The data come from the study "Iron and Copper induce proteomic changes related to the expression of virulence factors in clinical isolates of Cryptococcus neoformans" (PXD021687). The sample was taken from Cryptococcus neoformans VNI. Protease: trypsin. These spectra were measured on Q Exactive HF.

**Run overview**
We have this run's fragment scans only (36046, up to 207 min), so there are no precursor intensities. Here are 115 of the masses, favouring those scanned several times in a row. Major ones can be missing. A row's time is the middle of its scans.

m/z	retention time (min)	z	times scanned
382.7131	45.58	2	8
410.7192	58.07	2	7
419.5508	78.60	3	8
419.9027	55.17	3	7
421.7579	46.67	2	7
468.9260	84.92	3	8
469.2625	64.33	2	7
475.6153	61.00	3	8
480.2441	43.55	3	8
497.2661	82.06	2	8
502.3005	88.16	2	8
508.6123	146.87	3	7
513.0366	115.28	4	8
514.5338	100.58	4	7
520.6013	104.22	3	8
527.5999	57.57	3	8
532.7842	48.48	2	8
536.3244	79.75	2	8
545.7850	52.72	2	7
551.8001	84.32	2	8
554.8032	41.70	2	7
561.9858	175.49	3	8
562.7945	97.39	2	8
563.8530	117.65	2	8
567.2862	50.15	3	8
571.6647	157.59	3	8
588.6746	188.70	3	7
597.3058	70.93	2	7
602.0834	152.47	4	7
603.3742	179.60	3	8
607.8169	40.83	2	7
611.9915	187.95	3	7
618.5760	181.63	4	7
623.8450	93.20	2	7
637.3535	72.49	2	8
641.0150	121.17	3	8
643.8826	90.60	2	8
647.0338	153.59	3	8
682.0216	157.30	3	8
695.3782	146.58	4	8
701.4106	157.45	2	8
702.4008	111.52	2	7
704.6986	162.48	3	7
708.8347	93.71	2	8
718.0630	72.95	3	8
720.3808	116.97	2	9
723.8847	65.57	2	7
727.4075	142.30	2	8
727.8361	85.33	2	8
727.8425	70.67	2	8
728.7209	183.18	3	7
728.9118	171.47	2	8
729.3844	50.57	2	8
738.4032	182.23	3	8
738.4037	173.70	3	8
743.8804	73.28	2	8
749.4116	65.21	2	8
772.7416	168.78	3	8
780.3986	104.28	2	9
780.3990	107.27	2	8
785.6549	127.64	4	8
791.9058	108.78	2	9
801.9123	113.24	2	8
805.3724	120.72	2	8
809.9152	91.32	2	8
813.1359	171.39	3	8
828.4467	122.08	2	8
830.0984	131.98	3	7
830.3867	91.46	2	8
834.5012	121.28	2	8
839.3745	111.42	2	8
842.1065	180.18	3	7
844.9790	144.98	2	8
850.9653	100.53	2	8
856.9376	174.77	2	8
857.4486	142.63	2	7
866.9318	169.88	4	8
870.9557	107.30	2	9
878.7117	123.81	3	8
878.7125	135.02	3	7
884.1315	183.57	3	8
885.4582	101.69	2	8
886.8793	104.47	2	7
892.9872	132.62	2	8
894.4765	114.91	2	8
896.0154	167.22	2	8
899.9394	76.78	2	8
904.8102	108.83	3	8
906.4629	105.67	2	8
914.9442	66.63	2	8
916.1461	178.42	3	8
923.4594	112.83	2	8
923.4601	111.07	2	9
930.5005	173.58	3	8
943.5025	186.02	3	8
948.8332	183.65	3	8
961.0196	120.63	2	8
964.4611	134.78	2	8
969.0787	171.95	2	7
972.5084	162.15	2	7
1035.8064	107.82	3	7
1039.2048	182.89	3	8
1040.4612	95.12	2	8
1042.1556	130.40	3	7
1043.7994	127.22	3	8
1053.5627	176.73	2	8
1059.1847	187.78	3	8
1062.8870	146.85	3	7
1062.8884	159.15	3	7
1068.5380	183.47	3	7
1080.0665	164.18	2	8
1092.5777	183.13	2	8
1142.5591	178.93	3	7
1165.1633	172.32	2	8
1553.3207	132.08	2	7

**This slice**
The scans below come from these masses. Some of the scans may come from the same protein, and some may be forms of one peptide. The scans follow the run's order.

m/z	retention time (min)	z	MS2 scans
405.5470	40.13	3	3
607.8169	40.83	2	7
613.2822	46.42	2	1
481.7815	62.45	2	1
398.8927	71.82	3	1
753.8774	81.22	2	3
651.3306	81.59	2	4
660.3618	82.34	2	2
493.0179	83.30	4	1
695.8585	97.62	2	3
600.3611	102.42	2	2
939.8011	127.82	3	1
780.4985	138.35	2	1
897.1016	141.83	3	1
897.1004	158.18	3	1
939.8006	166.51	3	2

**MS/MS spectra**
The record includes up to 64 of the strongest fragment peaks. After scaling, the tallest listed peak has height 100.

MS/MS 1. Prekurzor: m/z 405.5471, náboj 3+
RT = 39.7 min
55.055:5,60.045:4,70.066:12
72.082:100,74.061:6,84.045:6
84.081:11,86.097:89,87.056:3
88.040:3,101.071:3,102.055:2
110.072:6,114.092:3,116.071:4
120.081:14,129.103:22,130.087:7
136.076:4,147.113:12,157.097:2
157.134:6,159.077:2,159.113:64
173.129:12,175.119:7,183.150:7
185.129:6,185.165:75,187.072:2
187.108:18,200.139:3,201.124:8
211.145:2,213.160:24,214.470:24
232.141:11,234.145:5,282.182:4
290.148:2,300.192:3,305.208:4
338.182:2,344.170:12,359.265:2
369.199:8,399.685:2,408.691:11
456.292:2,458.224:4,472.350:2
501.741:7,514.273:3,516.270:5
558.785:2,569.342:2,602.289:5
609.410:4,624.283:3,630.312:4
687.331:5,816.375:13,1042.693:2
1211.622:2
Peaks accounted for: y1 175.119, y2 232.141, y3 369.199, y4 516.270, y5 630.312, y6 687.331, y6(2+) 344.170, y7 816.375, y7(2+) 408.691, y8(2+) 458.224, y9(2+) 501.741, b2 213.160, b3 300.192, y7-H2O(2+) 399.685, b3-H2O 282.182, a2 185.165, internal EG-CO 159.077, internal SV-CO 159.113, internal LS-CO 173.129, internal EG 187.072, internal SV 187.108, internal LS 201.124, imm. S 60.045, imm. V 72.082, imm. E-H2O 84.045, imm. L/I 86.097, imm. N 87.056, imm. E 102.055, imm. H 110.072, imm. F 120.081
Sequences that fit: {"VLSVEGNFHGR": "99%"}
From: Ornithine aminotransferase (CNAG_05134, J9VP99)

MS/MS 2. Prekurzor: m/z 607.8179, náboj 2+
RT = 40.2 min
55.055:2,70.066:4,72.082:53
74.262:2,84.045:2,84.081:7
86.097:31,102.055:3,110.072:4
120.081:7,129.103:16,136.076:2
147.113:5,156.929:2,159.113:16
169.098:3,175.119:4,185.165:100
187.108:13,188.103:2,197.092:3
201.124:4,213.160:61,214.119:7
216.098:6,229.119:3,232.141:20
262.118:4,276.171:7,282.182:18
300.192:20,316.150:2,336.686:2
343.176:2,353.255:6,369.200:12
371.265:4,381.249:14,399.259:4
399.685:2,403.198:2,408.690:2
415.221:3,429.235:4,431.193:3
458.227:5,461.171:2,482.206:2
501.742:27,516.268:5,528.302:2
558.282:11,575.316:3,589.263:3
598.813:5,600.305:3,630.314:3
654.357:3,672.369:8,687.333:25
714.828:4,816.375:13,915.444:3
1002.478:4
The same neutral mass as scan 1, in a different charge state. Recurring here: scan 1's y3, y4, y5, y6, y7, y7(2+), y8(2+) and y9(2+).
Peaks accounted for: y1 175.119, y2 232.141, y3 369.200, y4 516.268, y5 630.314, y6 687.333, y7 816.375, y7(2+) 408.690, y8 915.444, y8(2+) 458.227, y9 1002.478, y9(2+) 501.742, y10(2+) 558.282, b2 213.160, b3 300.192, b4 399.259, b5 528.302, y7-H2O(2+) 399.685, b3-H2O 282.182, b4-H2O 381.249, a2 185.165, a4 371.265, p-H2O(2+) 598.813, internal SV-CO 159.113, internal SV-H2O 169.098, internal SV 187.108, internal LS 201.124, internal VE 229.119, internal NF 262.118, internal SVE 316.150, internal LSVE 429.235, imm. V 72.082, imm. E-H2O 84.045, imm. L/I 86.097, imm. E 102.055, imm. H 110.072, imm. F 120.081
Sequences that fit: {"VLSVEGNFHGR": "99%"}
From: Ornithine aminotransferase (CNAG_05134, J9VP99)

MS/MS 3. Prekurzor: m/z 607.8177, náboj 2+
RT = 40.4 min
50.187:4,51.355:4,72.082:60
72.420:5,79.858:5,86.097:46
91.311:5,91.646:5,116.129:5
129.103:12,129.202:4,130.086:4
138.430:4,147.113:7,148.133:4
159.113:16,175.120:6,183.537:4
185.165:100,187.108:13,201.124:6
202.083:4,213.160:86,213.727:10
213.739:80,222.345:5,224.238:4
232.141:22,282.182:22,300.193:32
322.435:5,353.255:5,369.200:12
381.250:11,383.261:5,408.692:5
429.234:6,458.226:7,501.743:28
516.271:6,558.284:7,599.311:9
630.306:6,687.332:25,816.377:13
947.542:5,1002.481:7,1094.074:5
The same precursor as scan 2 and at about the same time. Shared peaks include that scan's y5, y6, y7, y7(2+), y8(2+), y9, y9(2+) and y10(2+).
Peaks accounted for: y1 175.120, y2 232.141, y3 369.200, y4 516.271, y5 630.306, y6 687.332, y7 816.377, y7(2+) 408.692, y8(2+) 458.226, y9 1002.481, y9(2+) 501.743, y10(2+) 558.284, b2 213.160, b3 300.193, b3-H2O 282.182, b4-H2O 381.250, a2 185.165, p-NH3(2+) 599.311, internal SV-CO 159.113, internal SV 187.108, internal LS 201.124, internal LSVE 429.234, imm. V 72.082, imm. L/I 86.097
Sequences that fit: {"VLSVEGNFHGR": "99%"}
From: Ornithine aminotransferase (CNAG_05134, J9VP99)

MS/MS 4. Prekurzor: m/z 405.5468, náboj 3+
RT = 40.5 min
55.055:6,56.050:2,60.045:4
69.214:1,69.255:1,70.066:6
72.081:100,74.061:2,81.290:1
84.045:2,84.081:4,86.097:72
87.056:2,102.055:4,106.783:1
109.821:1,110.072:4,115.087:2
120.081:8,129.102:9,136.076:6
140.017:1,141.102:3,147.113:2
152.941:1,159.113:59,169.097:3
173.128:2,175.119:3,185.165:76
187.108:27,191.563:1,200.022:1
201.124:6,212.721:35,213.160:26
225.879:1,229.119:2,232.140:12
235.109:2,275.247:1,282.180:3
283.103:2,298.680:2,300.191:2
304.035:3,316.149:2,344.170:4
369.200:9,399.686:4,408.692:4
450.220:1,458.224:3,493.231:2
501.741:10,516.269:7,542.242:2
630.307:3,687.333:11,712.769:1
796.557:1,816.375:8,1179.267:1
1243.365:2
Same precursor as scan 1. Recurring here: that scan's y4, y5, y6, y6(2+), y7, y7(2+), y8(2+) and y9(2+).
Peaks accounted for: y1 175.119, y2 232.140, y3 369.200, y4 516.269, y5 630.307, y6 687.333, y6(2+) 344.170, y7 816.375, y7(2+) 408.692, y8(2+) 458.224, y9(2+) 501.741, b2 213.160, b3 300.191, y7-H2O(2+) 399.686, y9-NH3(2+) 493.231, b3-H2O 282.180, a2 185.165, internal SV-CO 159.113, internal SV-H2O 169.097, internal LS-CO 173.128, internal SV 187.108, internal LS 201.124, internal VE 229.119, internal SVE 316.149, imm. S 60.045, imm. V 72.081, imm. E-H2O 84.045, imm. L/I 86.097, imm. N 87.056, imm. E 102.055, imm. H 110.072, imm. F 120.081
Sequences that fit: {"VLSVEGNFHGR": "99%"}
From: Ornithine aminotransferase (CNAG_05134, J9VP99)

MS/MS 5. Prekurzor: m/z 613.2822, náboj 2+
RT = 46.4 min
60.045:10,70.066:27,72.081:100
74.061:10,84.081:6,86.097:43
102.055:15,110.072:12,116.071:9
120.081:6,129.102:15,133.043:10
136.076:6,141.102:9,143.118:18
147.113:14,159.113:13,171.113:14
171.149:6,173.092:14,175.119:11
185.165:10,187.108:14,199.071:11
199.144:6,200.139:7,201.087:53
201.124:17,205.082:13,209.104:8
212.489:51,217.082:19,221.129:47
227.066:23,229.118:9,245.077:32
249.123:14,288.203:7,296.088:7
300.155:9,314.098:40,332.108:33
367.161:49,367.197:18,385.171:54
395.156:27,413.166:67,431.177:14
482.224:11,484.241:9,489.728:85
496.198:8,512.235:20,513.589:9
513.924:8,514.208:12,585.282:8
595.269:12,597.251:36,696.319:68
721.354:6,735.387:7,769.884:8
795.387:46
Peaks accounted for: y1 147.113, y3 367.197, y4 482.224, y5 597.251, y6 696.319, y7 795.387, b2 245.077, b3 332.108, b4 431.177, y1-H2O 129.102, b2-H2O 227.066, b3-H2O 314.098, b4-H2O 413.166, b5-H2O 512.235, a1 102.055, a2 217.082, internal SV-CO 159.113, internal VV-CO 171.149, internal SV 187.108, internal VV 199.144, imm. S 60.045, imm. V 72.081, imm. K-NH3 84.081, imm. Y 136.076
Sequences that fit: {"EDSVVVDDGYK": "99%"}
From: D-arabinono-1,4-lactone oxidase (CNAG_06439, J9VWP3)

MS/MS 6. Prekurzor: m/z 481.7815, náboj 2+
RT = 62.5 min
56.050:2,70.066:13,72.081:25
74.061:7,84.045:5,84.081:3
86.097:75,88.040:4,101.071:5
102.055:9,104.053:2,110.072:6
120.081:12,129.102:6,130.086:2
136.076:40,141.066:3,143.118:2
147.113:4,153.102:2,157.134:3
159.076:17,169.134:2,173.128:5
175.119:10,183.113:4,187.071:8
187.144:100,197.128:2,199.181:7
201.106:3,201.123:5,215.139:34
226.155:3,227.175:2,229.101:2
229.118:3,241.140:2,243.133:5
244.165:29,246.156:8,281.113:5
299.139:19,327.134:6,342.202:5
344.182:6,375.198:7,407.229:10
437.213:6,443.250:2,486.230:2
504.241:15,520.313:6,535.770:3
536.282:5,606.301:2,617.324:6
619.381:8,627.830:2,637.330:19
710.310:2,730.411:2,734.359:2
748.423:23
Peaks accounted for: y1 147.113, y2 244.165, y3 407.229, y4 520.313, y5 619.381, y6 748.423, b2 215.139, b3 344.182, b4 443.250, y1-H2O 129.102, y1-NH3 130.086, y2-H2O 226.155, y6-H2O 730.411, b2-H2O 197.128, a1 74.061, a2 187.144, internal EV-CO 201.123, internal EV 229.118, internal LE 243.133, internal LEV 342.202, imm. P 70.066, imm. V 72.081, imm. E-H2O 84.045, imm. K-NH3 84.081, imm. L/I 86.097, imm. E 102.055, imm. Y 136.076
Sequences that fit: {"TLEVIYPK": "99%"}
From: D-arabinono-1,4-lactone oxidase (CNAG_06439, J9VWP3)
Looks chimeric with: DAALHDSLLEEAR, charge 3, m/z 480.58; its peaks: y1 175.119, b2 187.071, y2 246.156, y3 375.198, y4 504.241, y5 617.324, b7 710.310

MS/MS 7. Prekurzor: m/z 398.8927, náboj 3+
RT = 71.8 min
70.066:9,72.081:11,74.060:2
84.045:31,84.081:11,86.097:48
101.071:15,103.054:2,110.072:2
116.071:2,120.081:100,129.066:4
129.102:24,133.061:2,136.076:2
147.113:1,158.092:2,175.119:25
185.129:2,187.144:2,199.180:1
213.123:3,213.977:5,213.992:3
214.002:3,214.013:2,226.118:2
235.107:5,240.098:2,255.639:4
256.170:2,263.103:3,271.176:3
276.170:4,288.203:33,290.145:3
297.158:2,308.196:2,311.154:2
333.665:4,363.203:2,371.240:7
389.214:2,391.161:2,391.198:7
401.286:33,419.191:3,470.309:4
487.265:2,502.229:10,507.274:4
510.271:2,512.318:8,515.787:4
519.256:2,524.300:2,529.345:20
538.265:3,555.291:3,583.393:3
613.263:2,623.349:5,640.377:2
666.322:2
Peaks accounted for: y1 175.119, y2 288.203, y3 401.286, y4 529.345, y8(2+) 524.300, b2 276.170, b3 391.198, b4 538.265, b5 666.322, b5(2+) 333.665, y1-NH3 158.092, y2-NH3 271.176, y4-NH3 512.318, y5-NH3 640.377, y8-NH3(2+) 515.787, a3 363.203, a4 510.271, internal DF-CO 235.107, internal DF 263.103, internal DFQ 391.161, internal KDFQ 519.256, imm. Q-NH3 84.045, imm. K-NH3 84.081, imm. L/I 86.097, imm. Q 101.071, imm. F 120.081
Sequences that fit: {"FKDFQQLLR": "99%"}
From: D-arabinono-1,4-lactone oxidase (CNAG_06439, J9VWP3)

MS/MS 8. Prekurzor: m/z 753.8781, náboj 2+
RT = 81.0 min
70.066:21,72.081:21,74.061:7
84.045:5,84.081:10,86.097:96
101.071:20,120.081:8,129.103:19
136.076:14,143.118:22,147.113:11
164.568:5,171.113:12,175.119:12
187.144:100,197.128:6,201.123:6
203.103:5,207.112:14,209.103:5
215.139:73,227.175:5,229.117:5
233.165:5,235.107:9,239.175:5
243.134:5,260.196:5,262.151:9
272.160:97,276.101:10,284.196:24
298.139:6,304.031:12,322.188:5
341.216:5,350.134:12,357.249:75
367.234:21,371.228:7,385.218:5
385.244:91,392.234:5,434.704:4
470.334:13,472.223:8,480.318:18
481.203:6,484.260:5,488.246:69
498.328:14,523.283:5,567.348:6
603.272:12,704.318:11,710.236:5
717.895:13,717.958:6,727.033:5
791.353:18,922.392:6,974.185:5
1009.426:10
Peaks accounted for: y1 175.119, y2 262.151, y4 488.246, y5 603.272, y6 704.318, y7 791.353, y8 922.392, y9 1009.426, b2 215.139, b3 272.160, b4 385.244, b5 498.328, b2-H2O 197.128, b4-H2O 367.234, b5-H2O 480.318, b6-H2O 567.348, a1 74.061, a2 187.144, a4 357.249, a5 470.334, internal IG-CO 143.118, internal IG 171.113, internal IS 201.123, internal II 227.175, internal IGI 284.196, internal GIIS 371.228, imm. P 70.066, imm. E-H2O 84.045, imm. L/I 86.097
Sequences that fit: {"TIGIISMSTDPESR": "99%"}
From: Ornithine aminotransferase (CNAG_05134, J9VP99)

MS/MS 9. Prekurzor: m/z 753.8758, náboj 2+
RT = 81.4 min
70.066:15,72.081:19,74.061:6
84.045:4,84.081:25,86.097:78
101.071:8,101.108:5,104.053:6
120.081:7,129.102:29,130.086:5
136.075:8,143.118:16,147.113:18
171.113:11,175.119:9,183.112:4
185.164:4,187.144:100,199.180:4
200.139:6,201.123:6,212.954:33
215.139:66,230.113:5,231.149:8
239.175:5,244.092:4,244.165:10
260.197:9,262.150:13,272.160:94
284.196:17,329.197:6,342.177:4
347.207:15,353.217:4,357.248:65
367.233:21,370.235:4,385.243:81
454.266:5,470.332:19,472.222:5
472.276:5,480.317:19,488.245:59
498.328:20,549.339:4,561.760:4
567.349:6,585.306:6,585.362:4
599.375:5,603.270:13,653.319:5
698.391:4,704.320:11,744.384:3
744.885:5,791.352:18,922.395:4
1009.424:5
Same precursor as scan 8 and at about the same time. Recurring here: that scan's y1, y2, y4, y5, y6, y7, y8 and y9.
Peaks accounted for: y1 175.119, y2 262.150, y4 488.245, y5 603.270, y6 704.320, y7 791.352, y8 922.395, y9 1009.424, y10(2+) 561.760, b2 215.139, b3 272.160, b4 385.243, b5 498.328, b6 585.362, b4-H2O 367.233, b5-H2O 480.317, b6-H2O 567.349, b7-H2O 698.391, a1 74.061, a2 187.144, a3 244.165, a4 357.248, a5 470.332, internal IG-CO 143.118, internal IG 171.113, internal IS-H2O 183.112, internal IS 201.123, internal IGI 284.196, imm. P 70.066, imm. E-H2O 84.045, imm. L/I 86.097, imm. M 104.053
Sequences that fit: {"TIGIISMSTDPESR": "99%"}
From: Ornithine aminotransferase (CNAG_05134, J9VP99)

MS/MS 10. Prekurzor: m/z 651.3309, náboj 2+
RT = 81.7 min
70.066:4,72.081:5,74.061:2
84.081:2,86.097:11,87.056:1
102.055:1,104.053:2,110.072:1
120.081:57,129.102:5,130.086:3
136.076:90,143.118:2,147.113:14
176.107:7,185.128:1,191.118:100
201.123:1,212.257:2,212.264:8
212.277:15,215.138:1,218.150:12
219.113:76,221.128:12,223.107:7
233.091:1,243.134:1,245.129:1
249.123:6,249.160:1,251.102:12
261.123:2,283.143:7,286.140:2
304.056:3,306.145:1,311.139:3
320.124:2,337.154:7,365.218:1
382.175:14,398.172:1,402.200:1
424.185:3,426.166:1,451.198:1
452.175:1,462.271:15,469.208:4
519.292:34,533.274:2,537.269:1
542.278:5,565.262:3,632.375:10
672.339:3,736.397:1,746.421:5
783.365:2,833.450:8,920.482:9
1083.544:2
Peaks accounted for: y1 147.113, y2 218.150, y3 365.218, y4 462.271, y5 519.292, y6 632.375, y7 746.421, y8 833.450, y9 920.482, y10 1083.544, y10(2+) 542.278, b2 219.113, b3 382.175, b4 469.208, b7 783.365, y1-H2O 129.102, y1-NH3 130.086, y2-NH3 201.123, y10-H2O(2+) 533.274, b4-H2O 451.198, a2 191.118, internal YS-CO 223.107, internal YS-H2O 233.091, internal PF 245.129, internal YS 251.102, internal FY-CO 283.143, internal FY 311.139, internal FYS 398.172, internal SSNL 402.200, internal YSSN 452.175, imm. P 70.066, imm. K-NH3 84.081, imm. L/I 86.097, imm. N 87.056, imm. F 120.081, imm. Y 136.076
Sequences that fit: {"AFYSSNLGPFAK": "99%"}
From: Ornithine aminotransferase (CNAG_05134, J9VP99)

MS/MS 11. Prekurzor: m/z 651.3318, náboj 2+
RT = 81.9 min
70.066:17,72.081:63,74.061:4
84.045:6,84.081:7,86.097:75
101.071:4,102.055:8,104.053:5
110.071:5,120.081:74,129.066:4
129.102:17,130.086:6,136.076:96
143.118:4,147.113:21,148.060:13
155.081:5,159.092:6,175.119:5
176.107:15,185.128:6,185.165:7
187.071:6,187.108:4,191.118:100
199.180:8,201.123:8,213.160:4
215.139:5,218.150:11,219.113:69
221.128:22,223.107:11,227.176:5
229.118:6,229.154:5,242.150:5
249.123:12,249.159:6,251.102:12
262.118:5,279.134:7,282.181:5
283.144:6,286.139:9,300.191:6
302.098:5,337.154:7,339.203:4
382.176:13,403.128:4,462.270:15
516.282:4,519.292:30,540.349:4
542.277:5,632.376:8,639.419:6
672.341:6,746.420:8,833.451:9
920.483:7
Same precursor as scan 10 and at about the same time. Shared peaks include scan 10's y2, y4, y5, y6, y7, y8, y9 and y10(2+).
Peaks accounted for: y1 147.113, y2 218.150, y4 462.270, y5 519.292, y6 632.376, y7 746.420, y8 833.451, y9 920.483, y10(2+) 542.277, b2 219.113, b3 382.176, y1-H2O 129.102, y1-NH3 130.086, y2-NH3 201.123, a2 191.118, internal GP 155.081, internal YS-CO 223.107, internal YS 251.102, imm. P 70.066, imm. K-NH3 84.081, imm. L/I 86.097, imm. F 120.081, imm. Y 136.076
Sequences that fit: {"AFYSSNLGPFAK": "99%"}
From: Ornithine aminotransferase (CNAG_05134, J9VP99)

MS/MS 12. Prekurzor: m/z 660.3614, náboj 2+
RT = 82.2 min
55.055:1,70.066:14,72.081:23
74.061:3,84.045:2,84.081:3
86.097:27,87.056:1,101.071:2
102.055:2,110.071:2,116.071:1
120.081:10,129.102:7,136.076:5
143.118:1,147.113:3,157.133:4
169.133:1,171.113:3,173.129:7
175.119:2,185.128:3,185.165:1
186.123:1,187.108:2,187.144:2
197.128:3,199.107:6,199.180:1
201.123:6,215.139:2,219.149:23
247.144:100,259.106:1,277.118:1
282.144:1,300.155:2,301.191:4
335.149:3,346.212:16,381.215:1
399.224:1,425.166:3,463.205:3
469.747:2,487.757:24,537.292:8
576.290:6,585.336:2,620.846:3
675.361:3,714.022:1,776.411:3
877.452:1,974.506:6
Peaks accounted for: y1 175.119, y2 335.149, y3 463.205, y4 576.290, y5 675.361, y6 776.411, y7 877.452, y8 974.506, y8(2+) 487.757, y9(2+) 537.292, b2 247.144, b3 346.212, a2 219.149, internal VP-CO 169.133, internal PT-CO 171.113, internal TV-CO 173.129, internal VP 197.128, internal PT 199.107, internal TV 201.123, internal PTT-H2O 282.144, internal PTT 300.155, internal VPTT 399.224, imm. P 70.066, imm. V 72.081, imm. T 74.061, imm. Q-NH3 84.045, imm. L/I 86.097, imm. Q 101.071, imm. F 120.081
Sequences that fit: {"VFVPTTVLQC[Carbamidomethyl]R": "99%"}
From: D-arabinono-1,4-lactone oxidase (CNAG_06439, J9VWP3)

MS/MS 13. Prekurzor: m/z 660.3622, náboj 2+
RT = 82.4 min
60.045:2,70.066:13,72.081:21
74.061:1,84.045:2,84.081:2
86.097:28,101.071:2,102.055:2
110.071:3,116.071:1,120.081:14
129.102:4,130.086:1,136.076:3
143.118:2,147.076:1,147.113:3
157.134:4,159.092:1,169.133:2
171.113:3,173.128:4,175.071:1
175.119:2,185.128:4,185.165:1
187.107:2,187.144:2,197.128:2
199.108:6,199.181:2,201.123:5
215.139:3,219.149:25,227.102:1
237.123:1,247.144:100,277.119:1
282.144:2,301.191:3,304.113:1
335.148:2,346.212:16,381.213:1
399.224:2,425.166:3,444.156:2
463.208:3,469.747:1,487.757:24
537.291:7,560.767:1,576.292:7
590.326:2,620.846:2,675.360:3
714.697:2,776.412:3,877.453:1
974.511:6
Same precursor as scan 12 and at about the same time. Recurring here: that scan's y3, y4, y5, y6, y7, y8, y8(2+) and y9(2+).
Peaks accounted for: y1 175.119, y2 335.148, y3 463.208, y4 576.292, y5 675.360, y6 776.412, y7 877.453, y8 974.511, y8(2+) 487.757, y9(2+) 537.291, b2 247.144, b3 346.212, a2 219.149, internal VP-CO 169.133, internal PT-CO 171.113, internal TV-CO 173.128, internal VP 197.128, internal PT 199.108, internal TV 201.123, internal VPTT 399.224, imm. P 70.066, imm. V 72.081, imm. T 74.061, imm. Q-NH3 84.045, imm. L/I 86.097, imm. Q 101.071, imm. F 120.081
Sequences that fit: {"VFVPTTVLQC[Carbamidomethyl]R": "99%"}
From: D-arabinono-1,4-lactone oxidase (CNAG_06439, J9VWP3)

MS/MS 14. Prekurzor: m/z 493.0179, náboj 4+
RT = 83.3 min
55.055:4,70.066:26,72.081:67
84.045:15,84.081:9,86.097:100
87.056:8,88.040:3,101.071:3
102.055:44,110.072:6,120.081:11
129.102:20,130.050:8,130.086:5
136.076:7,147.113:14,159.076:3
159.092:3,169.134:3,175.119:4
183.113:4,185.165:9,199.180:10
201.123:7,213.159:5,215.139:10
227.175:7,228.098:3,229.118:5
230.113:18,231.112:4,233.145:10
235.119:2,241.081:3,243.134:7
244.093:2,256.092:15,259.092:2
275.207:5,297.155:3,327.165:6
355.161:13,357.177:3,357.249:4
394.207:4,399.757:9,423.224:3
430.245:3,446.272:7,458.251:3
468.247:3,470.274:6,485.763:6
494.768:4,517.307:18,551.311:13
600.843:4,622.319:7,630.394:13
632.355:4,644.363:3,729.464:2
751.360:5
Peaks accounted for: y1 147.113, y2 275.207, y5 632.355, y7(2+) 430.245, y8(2+) 494.768, y9(2+) 551.311, y10(2+) 600.843, y1-H2O 129.102, y1-NH3 130.086, y8-H2O(2+) 485.763, b3-H2O 297.155, b4-H2O 394.207, b6-H2O 622.319, b7-H2O 751.360, a1 102.055, a2 159.076, internal VL-CO 185.165, internal VE-CO 201.123, internal VL 213.159, internal LE-CO 215.139, internal VE 229.118, internal EE-H2O 241.081, internal LE 243.134, internal EN 244.093, internal EE 259.092, internal LEN 357.177, imm. P 70.066, imm. V 72.081, imm. E-H2O 84.045, imm. K-NH3 84.081, imm. L/I 86.097, imm. N 87.056, imm. D 88.040
Sequences that fit: {"EGKPVEEVLENLDEIKK": "90%"}
From: D-arabinono-1,4-lactone oxidase (CNAG_06439, J9VWP3)

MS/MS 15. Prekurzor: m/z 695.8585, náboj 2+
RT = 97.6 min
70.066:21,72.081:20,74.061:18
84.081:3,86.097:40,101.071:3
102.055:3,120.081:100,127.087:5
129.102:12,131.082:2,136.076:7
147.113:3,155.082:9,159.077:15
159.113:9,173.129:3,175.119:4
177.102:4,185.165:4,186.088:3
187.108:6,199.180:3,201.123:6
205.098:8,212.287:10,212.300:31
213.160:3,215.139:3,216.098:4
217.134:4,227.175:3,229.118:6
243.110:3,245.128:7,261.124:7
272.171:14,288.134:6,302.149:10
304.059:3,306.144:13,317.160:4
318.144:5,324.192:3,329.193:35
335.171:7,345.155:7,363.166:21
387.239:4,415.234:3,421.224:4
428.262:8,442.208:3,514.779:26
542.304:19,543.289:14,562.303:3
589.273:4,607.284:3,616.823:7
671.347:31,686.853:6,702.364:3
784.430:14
Peaks accounted for: y1 175.119, y2 272.171, y3 329.193, y4 428.262, y5 542.304, y6 671.347, y7 784.430, y9(2+) 514.779, y10(2+) 543.289, y11(2+) 616.823, b2 159.077, b3 306.144, b4 363.166, b6 607.284, b3-H2O 288.134, b4-H2O 345.155, b5-H2O 442.208, b6-H2O 589.273, b7-H2O 702.364, a1 74.061, a2 131.082, a4 335.171, p-H2O(2+) 686.853, internal GP-CO 127.087, internal GP 155.082, internal GF-CO 177.102, internal GF 205.098, internal PF-CO 217.134, internal PF 245.128, internal FGP 302.149, internal GPFL 415.234, imm. P 70.066, imm. V 72.081, imm. L/I 86.097, imm. E 102.055, imm. F 120.081
Sequences that fit: {"TGFGPFLENVGPR": "99%"}
From: Ornithine aminotransferase (CNAG_05134, J9VP99)

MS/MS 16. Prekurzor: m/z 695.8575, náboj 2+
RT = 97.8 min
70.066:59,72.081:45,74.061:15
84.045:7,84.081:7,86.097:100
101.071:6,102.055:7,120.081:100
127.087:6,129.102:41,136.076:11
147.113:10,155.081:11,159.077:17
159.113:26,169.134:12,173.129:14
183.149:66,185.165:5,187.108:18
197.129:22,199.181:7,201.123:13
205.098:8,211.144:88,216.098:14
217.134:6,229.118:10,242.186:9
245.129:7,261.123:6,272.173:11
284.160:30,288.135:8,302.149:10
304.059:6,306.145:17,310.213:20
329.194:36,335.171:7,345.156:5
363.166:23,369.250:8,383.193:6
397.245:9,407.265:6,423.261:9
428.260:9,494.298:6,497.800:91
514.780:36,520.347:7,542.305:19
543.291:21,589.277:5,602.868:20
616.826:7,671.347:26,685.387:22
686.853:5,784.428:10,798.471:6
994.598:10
Same precursor as scan 15 and at about the same time. Recurring here: that scan's y3, y4, y5, y6, y7, y9(2+), y10(2+) and y11(2+).
Peaks accounted for: y2 272.173, y3 329.194, y4 428.260, y5 542.305, y6 671.347, y7 784.428, y9(2+) 514.780, y10(2+) 543.291, y11(2+) 616.826, b2 159.077, b3 306.145, b4 363.166, b3-H2O 288.135, b4-H2O 345.156, b6-H2O 589.277, a1 74.061, a4 335.171, p-H2O(2+) 686.853, internal GP-CO 127.087, internal GP 155.081, internal GF 205.098, internal PF-CO 217.134, internal PF 245.129, internal FGP 302.149, imm. P 70.066, imm. V 72.081, imm. E-H2O 84.045, imm. L/I 86.097, imm. E 102.055, imm. F 120.081
Sequences that fit: {"TGFGPFLENVGPR": "99%"}
From: Ornithine aminotransferase (CNAG_05134, J9VP99)

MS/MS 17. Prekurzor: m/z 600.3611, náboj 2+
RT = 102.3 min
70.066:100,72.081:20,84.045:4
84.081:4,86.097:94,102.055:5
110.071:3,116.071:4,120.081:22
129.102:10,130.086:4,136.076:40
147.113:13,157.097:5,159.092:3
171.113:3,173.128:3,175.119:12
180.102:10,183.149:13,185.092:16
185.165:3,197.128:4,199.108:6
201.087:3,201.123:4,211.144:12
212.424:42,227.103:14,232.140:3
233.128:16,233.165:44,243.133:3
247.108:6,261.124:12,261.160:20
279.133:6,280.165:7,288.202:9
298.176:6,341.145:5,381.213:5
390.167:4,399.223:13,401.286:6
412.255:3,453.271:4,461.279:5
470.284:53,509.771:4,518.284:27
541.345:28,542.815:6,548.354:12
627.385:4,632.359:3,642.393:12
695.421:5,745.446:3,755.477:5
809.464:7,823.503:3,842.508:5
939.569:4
Peaks accounted for: y1 175.119, y2 232.140, y5 541.345, y6 642.393, y7 755.477, y8 842.508, y9 939.569, y9(2+) 470.284, b2 261.160, y9-H2O(2+) 461.279, a2 233.165, internal VG-CO 129.102, internal VG 157.097, internal TP-CO 171.113, internal SL-CO 173.128, internal PL-CO 183.149, internal PS 185.092, internal TP 199.108, internal SL 201.123, internal PL 211.144, internal PSL-H2O 280.165, internal PSL 298.176, internal PSLT 399.223, imm. P 70.066, imm. V 72.081, imm. L/I 86.097, imm. F 120.081
Sequences that fit: {"IFPSLTPLVGR": "99%"}
From: D-arabinono-1,4-lactone oxidase (CNAG_06439, J9VWP3)

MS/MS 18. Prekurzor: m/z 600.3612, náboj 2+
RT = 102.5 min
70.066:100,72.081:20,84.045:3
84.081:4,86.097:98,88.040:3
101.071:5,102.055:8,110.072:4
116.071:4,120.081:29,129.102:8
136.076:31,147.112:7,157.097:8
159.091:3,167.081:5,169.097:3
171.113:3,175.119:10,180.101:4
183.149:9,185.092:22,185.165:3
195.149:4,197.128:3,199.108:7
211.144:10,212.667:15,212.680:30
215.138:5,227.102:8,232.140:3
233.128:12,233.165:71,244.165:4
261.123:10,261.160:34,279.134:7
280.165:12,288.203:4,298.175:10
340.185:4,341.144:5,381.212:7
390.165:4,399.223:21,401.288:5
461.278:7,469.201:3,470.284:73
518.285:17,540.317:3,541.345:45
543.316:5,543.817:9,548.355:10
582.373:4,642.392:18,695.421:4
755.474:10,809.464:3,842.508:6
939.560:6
The same precursor as scan 17 and at about the same time. Recurring here: scan 17's y1, y2, y5, y6, y7, y8, y9 and y9(2+).
Peaks accounted for: y1 175.119, y2 232.140, y5 541.345, y6 642.392, y7 755.474, y8 842.508, y9 939.560, y9(2+) 470.284, y10(2+) 543.817, b2 261.160, y9-H2O(2+) 461.278, b5-H2O 540.317, a2 233.165, internal VG-CO 129.102, internal VG 157.097, internal PS-H2O 167.081, internal TP-CO 171.113, internal PL-CO 183.149, internal PS 185.092, internal LT-H2O 197.128, internal TP 199.108, internal PL 211.144, internal LT 215.138, internal PSL-H2O 280.165, internal PSL 298.175, internal PSLT 399.223, imm. P 70.066, imm. V 72.081, imm. L/I 86.097, imm. F 120.081
Sequences that fit: {"IFPSLTPLVGR": "99%"}
From: D-arabinono-1,4-lactone oxidase (CNAG_06439, J9VWP3)

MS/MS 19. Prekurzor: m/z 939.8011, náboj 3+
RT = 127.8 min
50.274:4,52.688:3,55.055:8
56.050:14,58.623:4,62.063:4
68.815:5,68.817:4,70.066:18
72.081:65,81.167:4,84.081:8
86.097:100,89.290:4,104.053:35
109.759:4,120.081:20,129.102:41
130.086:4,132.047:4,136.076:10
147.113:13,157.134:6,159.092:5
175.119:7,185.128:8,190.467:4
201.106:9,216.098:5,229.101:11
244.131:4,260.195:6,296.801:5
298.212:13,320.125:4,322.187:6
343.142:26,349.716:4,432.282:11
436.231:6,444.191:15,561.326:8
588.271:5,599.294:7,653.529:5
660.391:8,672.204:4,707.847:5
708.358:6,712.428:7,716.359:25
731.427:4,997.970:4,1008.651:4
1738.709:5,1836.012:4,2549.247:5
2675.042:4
Peaks accounted for: y1 147.113, y2 260.195, y4 432.282, y5 561.326, y6 660.391, y7 731.427, y14(2+) 716.359, y1-H2O 129.102, y1-NH3 130.086, y6-NH3(2+) 322.187, y14-NH3(2+) 707.847, internal AI-CO 157.134, internal AI 185.128, internal PM-CO 201.106, internal NT 216.098, internal PM 229.101, internal TSM 320.125, internal PMN 343.142, internal PMNT 444.191, imm. P 70.066, imm. V 72.081, imm. K-NH3 84.081, imm. L/I 86.097, imm. M 104.053, imm. F 120.081, imm. Y 136.076
Sequences that fit: {"KITSMFGYDMVLPMNTGAEAVETAIK": "90%"}
From: Ornithine aminotransferase (CNAG_05134, J9VP99)

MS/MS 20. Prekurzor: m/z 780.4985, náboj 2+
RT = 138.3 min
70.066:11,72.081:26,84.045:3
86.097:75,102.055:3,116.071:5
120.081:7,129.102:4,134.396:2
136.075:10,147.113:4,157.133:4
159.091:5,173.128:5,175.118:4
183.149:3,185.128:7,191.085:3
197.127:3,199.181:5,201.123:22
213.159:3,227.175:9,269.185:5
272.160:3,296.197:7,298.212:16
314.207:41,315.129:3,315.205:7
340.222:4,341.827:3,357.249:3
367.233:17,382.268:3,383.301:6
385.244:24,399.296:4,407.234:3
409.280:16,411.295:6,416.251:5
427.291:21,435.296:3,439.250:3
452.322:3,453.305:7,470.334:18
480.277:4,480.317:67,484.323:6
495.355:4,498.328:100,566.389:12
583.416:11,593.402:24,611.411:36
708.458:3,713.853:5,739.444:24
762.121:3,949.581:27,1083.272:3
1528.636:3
Peaks accounted for: y1 175.118, y4 484.323, y7 739.444, y9 949.581, b2 201.123, b3 314.207, b4 427.291, b5 498.328, b6 611.411, b7 708.458, b3-H2O 296.197, b4-H2O 409.280, b5-H2O 480.317, b6-H2O 593.402, a2 173.128, a4 399.296, a5 470.334, a6 583.416, internal LA-CO 157.133, internal LA 185.128, internal LL-CO 199.181, internal LV 213.159, internal LL 227.175, internal LLA 298.212, internal LLLA 411.295, imm. P 70.066, imm. V 72.081, imm. L/I 86.097
Sequences that fit: {"SLLLALPLPGTPLVR": "99%"}
From: D-arabinono-1,4-lactone oxidase (CNAG_06439, J9VWP3)

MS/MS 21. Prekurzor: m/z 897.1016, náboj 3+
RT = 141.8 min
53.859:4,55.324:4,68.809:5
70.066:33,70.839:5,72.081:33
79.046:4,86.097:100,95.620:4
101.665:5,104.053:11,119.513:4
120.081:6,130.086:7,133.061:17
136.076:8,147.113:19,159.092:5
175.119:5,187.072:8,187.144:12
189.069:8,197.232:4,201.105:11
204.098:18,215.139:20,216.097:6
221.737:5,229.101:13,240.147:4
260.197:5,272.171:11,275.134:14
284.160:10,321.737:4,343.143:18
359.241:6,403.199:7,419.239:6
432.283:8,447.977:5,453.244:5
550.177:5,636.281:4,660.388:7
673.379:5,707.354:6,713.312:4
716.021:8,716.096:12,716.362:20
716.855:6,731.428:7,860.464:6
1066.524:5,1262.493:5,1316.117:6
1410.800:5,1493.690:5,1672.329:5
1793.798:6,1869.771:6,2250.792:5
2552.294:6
Compared with scan 19, the neutral mass is about 128.10 Da lighter. Shared peaks include scan 19's y1, y2, y4, y6, y7 and y14(2+).
Peaks accounted for: y1 147.113, y2 260.197, y4 432.283, y6 660.388, y7 731.428, y8 860.464, y14(2+) 716.362, b2 215.139, y1-NH3 130.086, y14-H2O(2+) 707.354, b3-H2O 284.160, a2 187.144, internal PM-CO 201.105, internal NT 216.097, internal PM 229.101, internal PMN 343.143, imm. P 70.066, imm. V 72.081, imm. L/I 86.097, imm. M 104.053, imm. F 120.081, imm. Y 136.076
Sequences that fit: {"ITSMFGYDMVLPMNTGAEAVETAIK": "90%"}
From: Ornithine aminotransferase (CNAG_05134, J9VP99)

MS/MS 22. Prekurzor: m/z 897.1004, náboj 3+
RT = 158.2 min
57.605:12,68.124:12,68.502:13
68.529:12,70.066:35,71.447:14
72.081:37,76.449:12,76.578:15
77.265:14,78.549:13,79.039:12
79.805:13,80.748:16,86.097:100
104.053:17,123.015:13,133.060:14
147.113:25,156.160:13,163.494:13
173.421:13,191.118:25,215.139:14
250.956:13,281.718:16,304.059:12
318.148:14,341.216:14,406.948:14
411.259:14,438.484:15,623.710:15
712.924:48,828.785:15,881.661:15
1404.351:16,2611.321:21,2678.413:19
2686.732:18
Peaks accounted for: y1 147.113, b2 215.139, imm. P 70.066, imm. V 72.081, imm. L/I 86.097, imm. M 104.053
Sequences that fit: {"ITSMFGYDMVLPMNTGAEAVETAIK": "60%", "other": "40%"}
From: Ornithine aminotransferase (CNAG_05134, J9VP99), if the peptide is right

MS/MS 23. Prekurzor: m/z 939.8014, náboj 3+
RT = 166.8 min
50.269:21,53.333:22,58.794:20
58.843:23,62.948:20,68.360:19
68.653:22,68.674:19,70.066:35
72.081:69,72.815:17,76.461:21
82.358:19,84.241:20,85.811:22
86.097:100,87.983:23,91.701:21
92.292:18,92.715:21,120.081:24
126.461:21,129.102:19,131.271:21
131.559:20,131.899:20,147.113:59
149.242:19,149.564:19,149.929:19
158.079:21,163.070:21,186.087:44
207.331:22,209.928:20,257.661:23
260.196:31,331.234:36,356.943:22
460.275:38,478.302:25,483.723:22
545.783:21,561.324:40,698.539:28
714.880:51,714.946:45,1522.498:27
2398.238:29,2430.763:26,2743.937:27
The same precursor as scan 19, but 39 min later. Recurring here: scan 19's y1, y2 and y5.
Peaks accounted for: y1 147.113, y2 260.196, y3 331.234, y5 561.324, y1-H2O 129.102, imm. P 70.066, imm. V 72.081, imm. L/I 86.097, imm. F 120.081
Sequences that fit: {"KITSMFGYDMVLPMNTGAEAVETAIK": "60%", "other": "40%"}
From: Ornithine aminotransferase (CNAG_05134, J9VP99), if the peptide is right

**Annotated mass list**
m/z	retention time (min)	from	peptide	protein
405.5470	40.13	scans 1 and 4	VLSVEGNFHGR	Ornithine aminotransferase (J9VP99)
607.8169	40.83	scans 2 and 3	VLSVEGNFHGR	Ornithine aminotransferase (J9VP99)
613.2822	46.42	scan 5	EDSVVVDDGYK	D-arabinono-1,4-lactone oxidase (J9VWP3)
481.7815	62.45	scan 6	TLEVIYPK	D-arabinono-1,4-lactone oxidase (J9VWP3)
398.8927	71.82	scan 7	FKDFQQLLR	D-arabinono-1,4-lactone oxidase (J9VWP3)
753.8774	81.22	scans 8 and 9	TIGIISMSTDPESR	Ornithine aminotransferase (J9VP99)
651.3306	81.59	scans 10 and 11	AFYSSNLGPFAK	Ornithine aminotransferase (J9VP99)
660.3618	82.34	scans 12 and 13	VFVPTTVLQC[Carbamidomethyl]R	D-arabinono-1,4-lactone oxidase (J9VWP3)
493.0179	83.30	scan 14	EGKPVEEVLENLDEIKK	D-arabinono-1,4-lactone oxidase (J9VWP3)
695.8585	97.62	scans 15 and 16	TGFGPFLENVGPR	Ornithine aminotransferase (J9VP99)
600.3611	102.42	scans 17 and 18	IFPSLTPLVGR	D-arabinono-1,4-lactone oxidase (J9VWP3)
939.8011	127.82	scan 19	KITSMFGYDMVLPMNTGAEAVETAIK	Ornithine aminotransferase (J9VP99)
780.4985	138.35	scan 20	SLLLALPLPGTPLVR	D-arabinono-1,4-lactone oxidase (J9VWP3)
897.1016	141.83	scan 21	ITSMFGYDMVLPMNTGAEAVETAIK	Ornithine aminotransferase (J9VP99)
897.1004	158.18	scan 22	ITSMFGYDMVLPMNTGAEAVETAIK (uncertain)	Ornithine aminotransferase (J9VP99), if the peptide is right
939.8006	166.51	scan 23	KITSMFGYDMVLPMNTGAEAVETAIK (uncertain)	Ornithine aminotransferase (J9VP99), if the peptide is right

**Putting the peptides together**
- Scans 1, 2, 3, 4, 8, 9, 10, 11, 15, 16, 19 and 21: 6 peptides of Ornithine aminotransferase (CNAG_05134, J9VP99). These scans cover residues 94-131 and 150-187 of its 452 residues. Scans 22 and 23 may belong here too.
- Scans 5, 6, 7, 12, 13, 14, 17, 18 and 20: 7 peptides of D-arabinono-1,4-lactone oxidase (CNAG_06439, J9VWP3). These scans cover residues 44-54, 164-178, 219-235, 288-298, 306-316 and 432-448 of its 478 residues.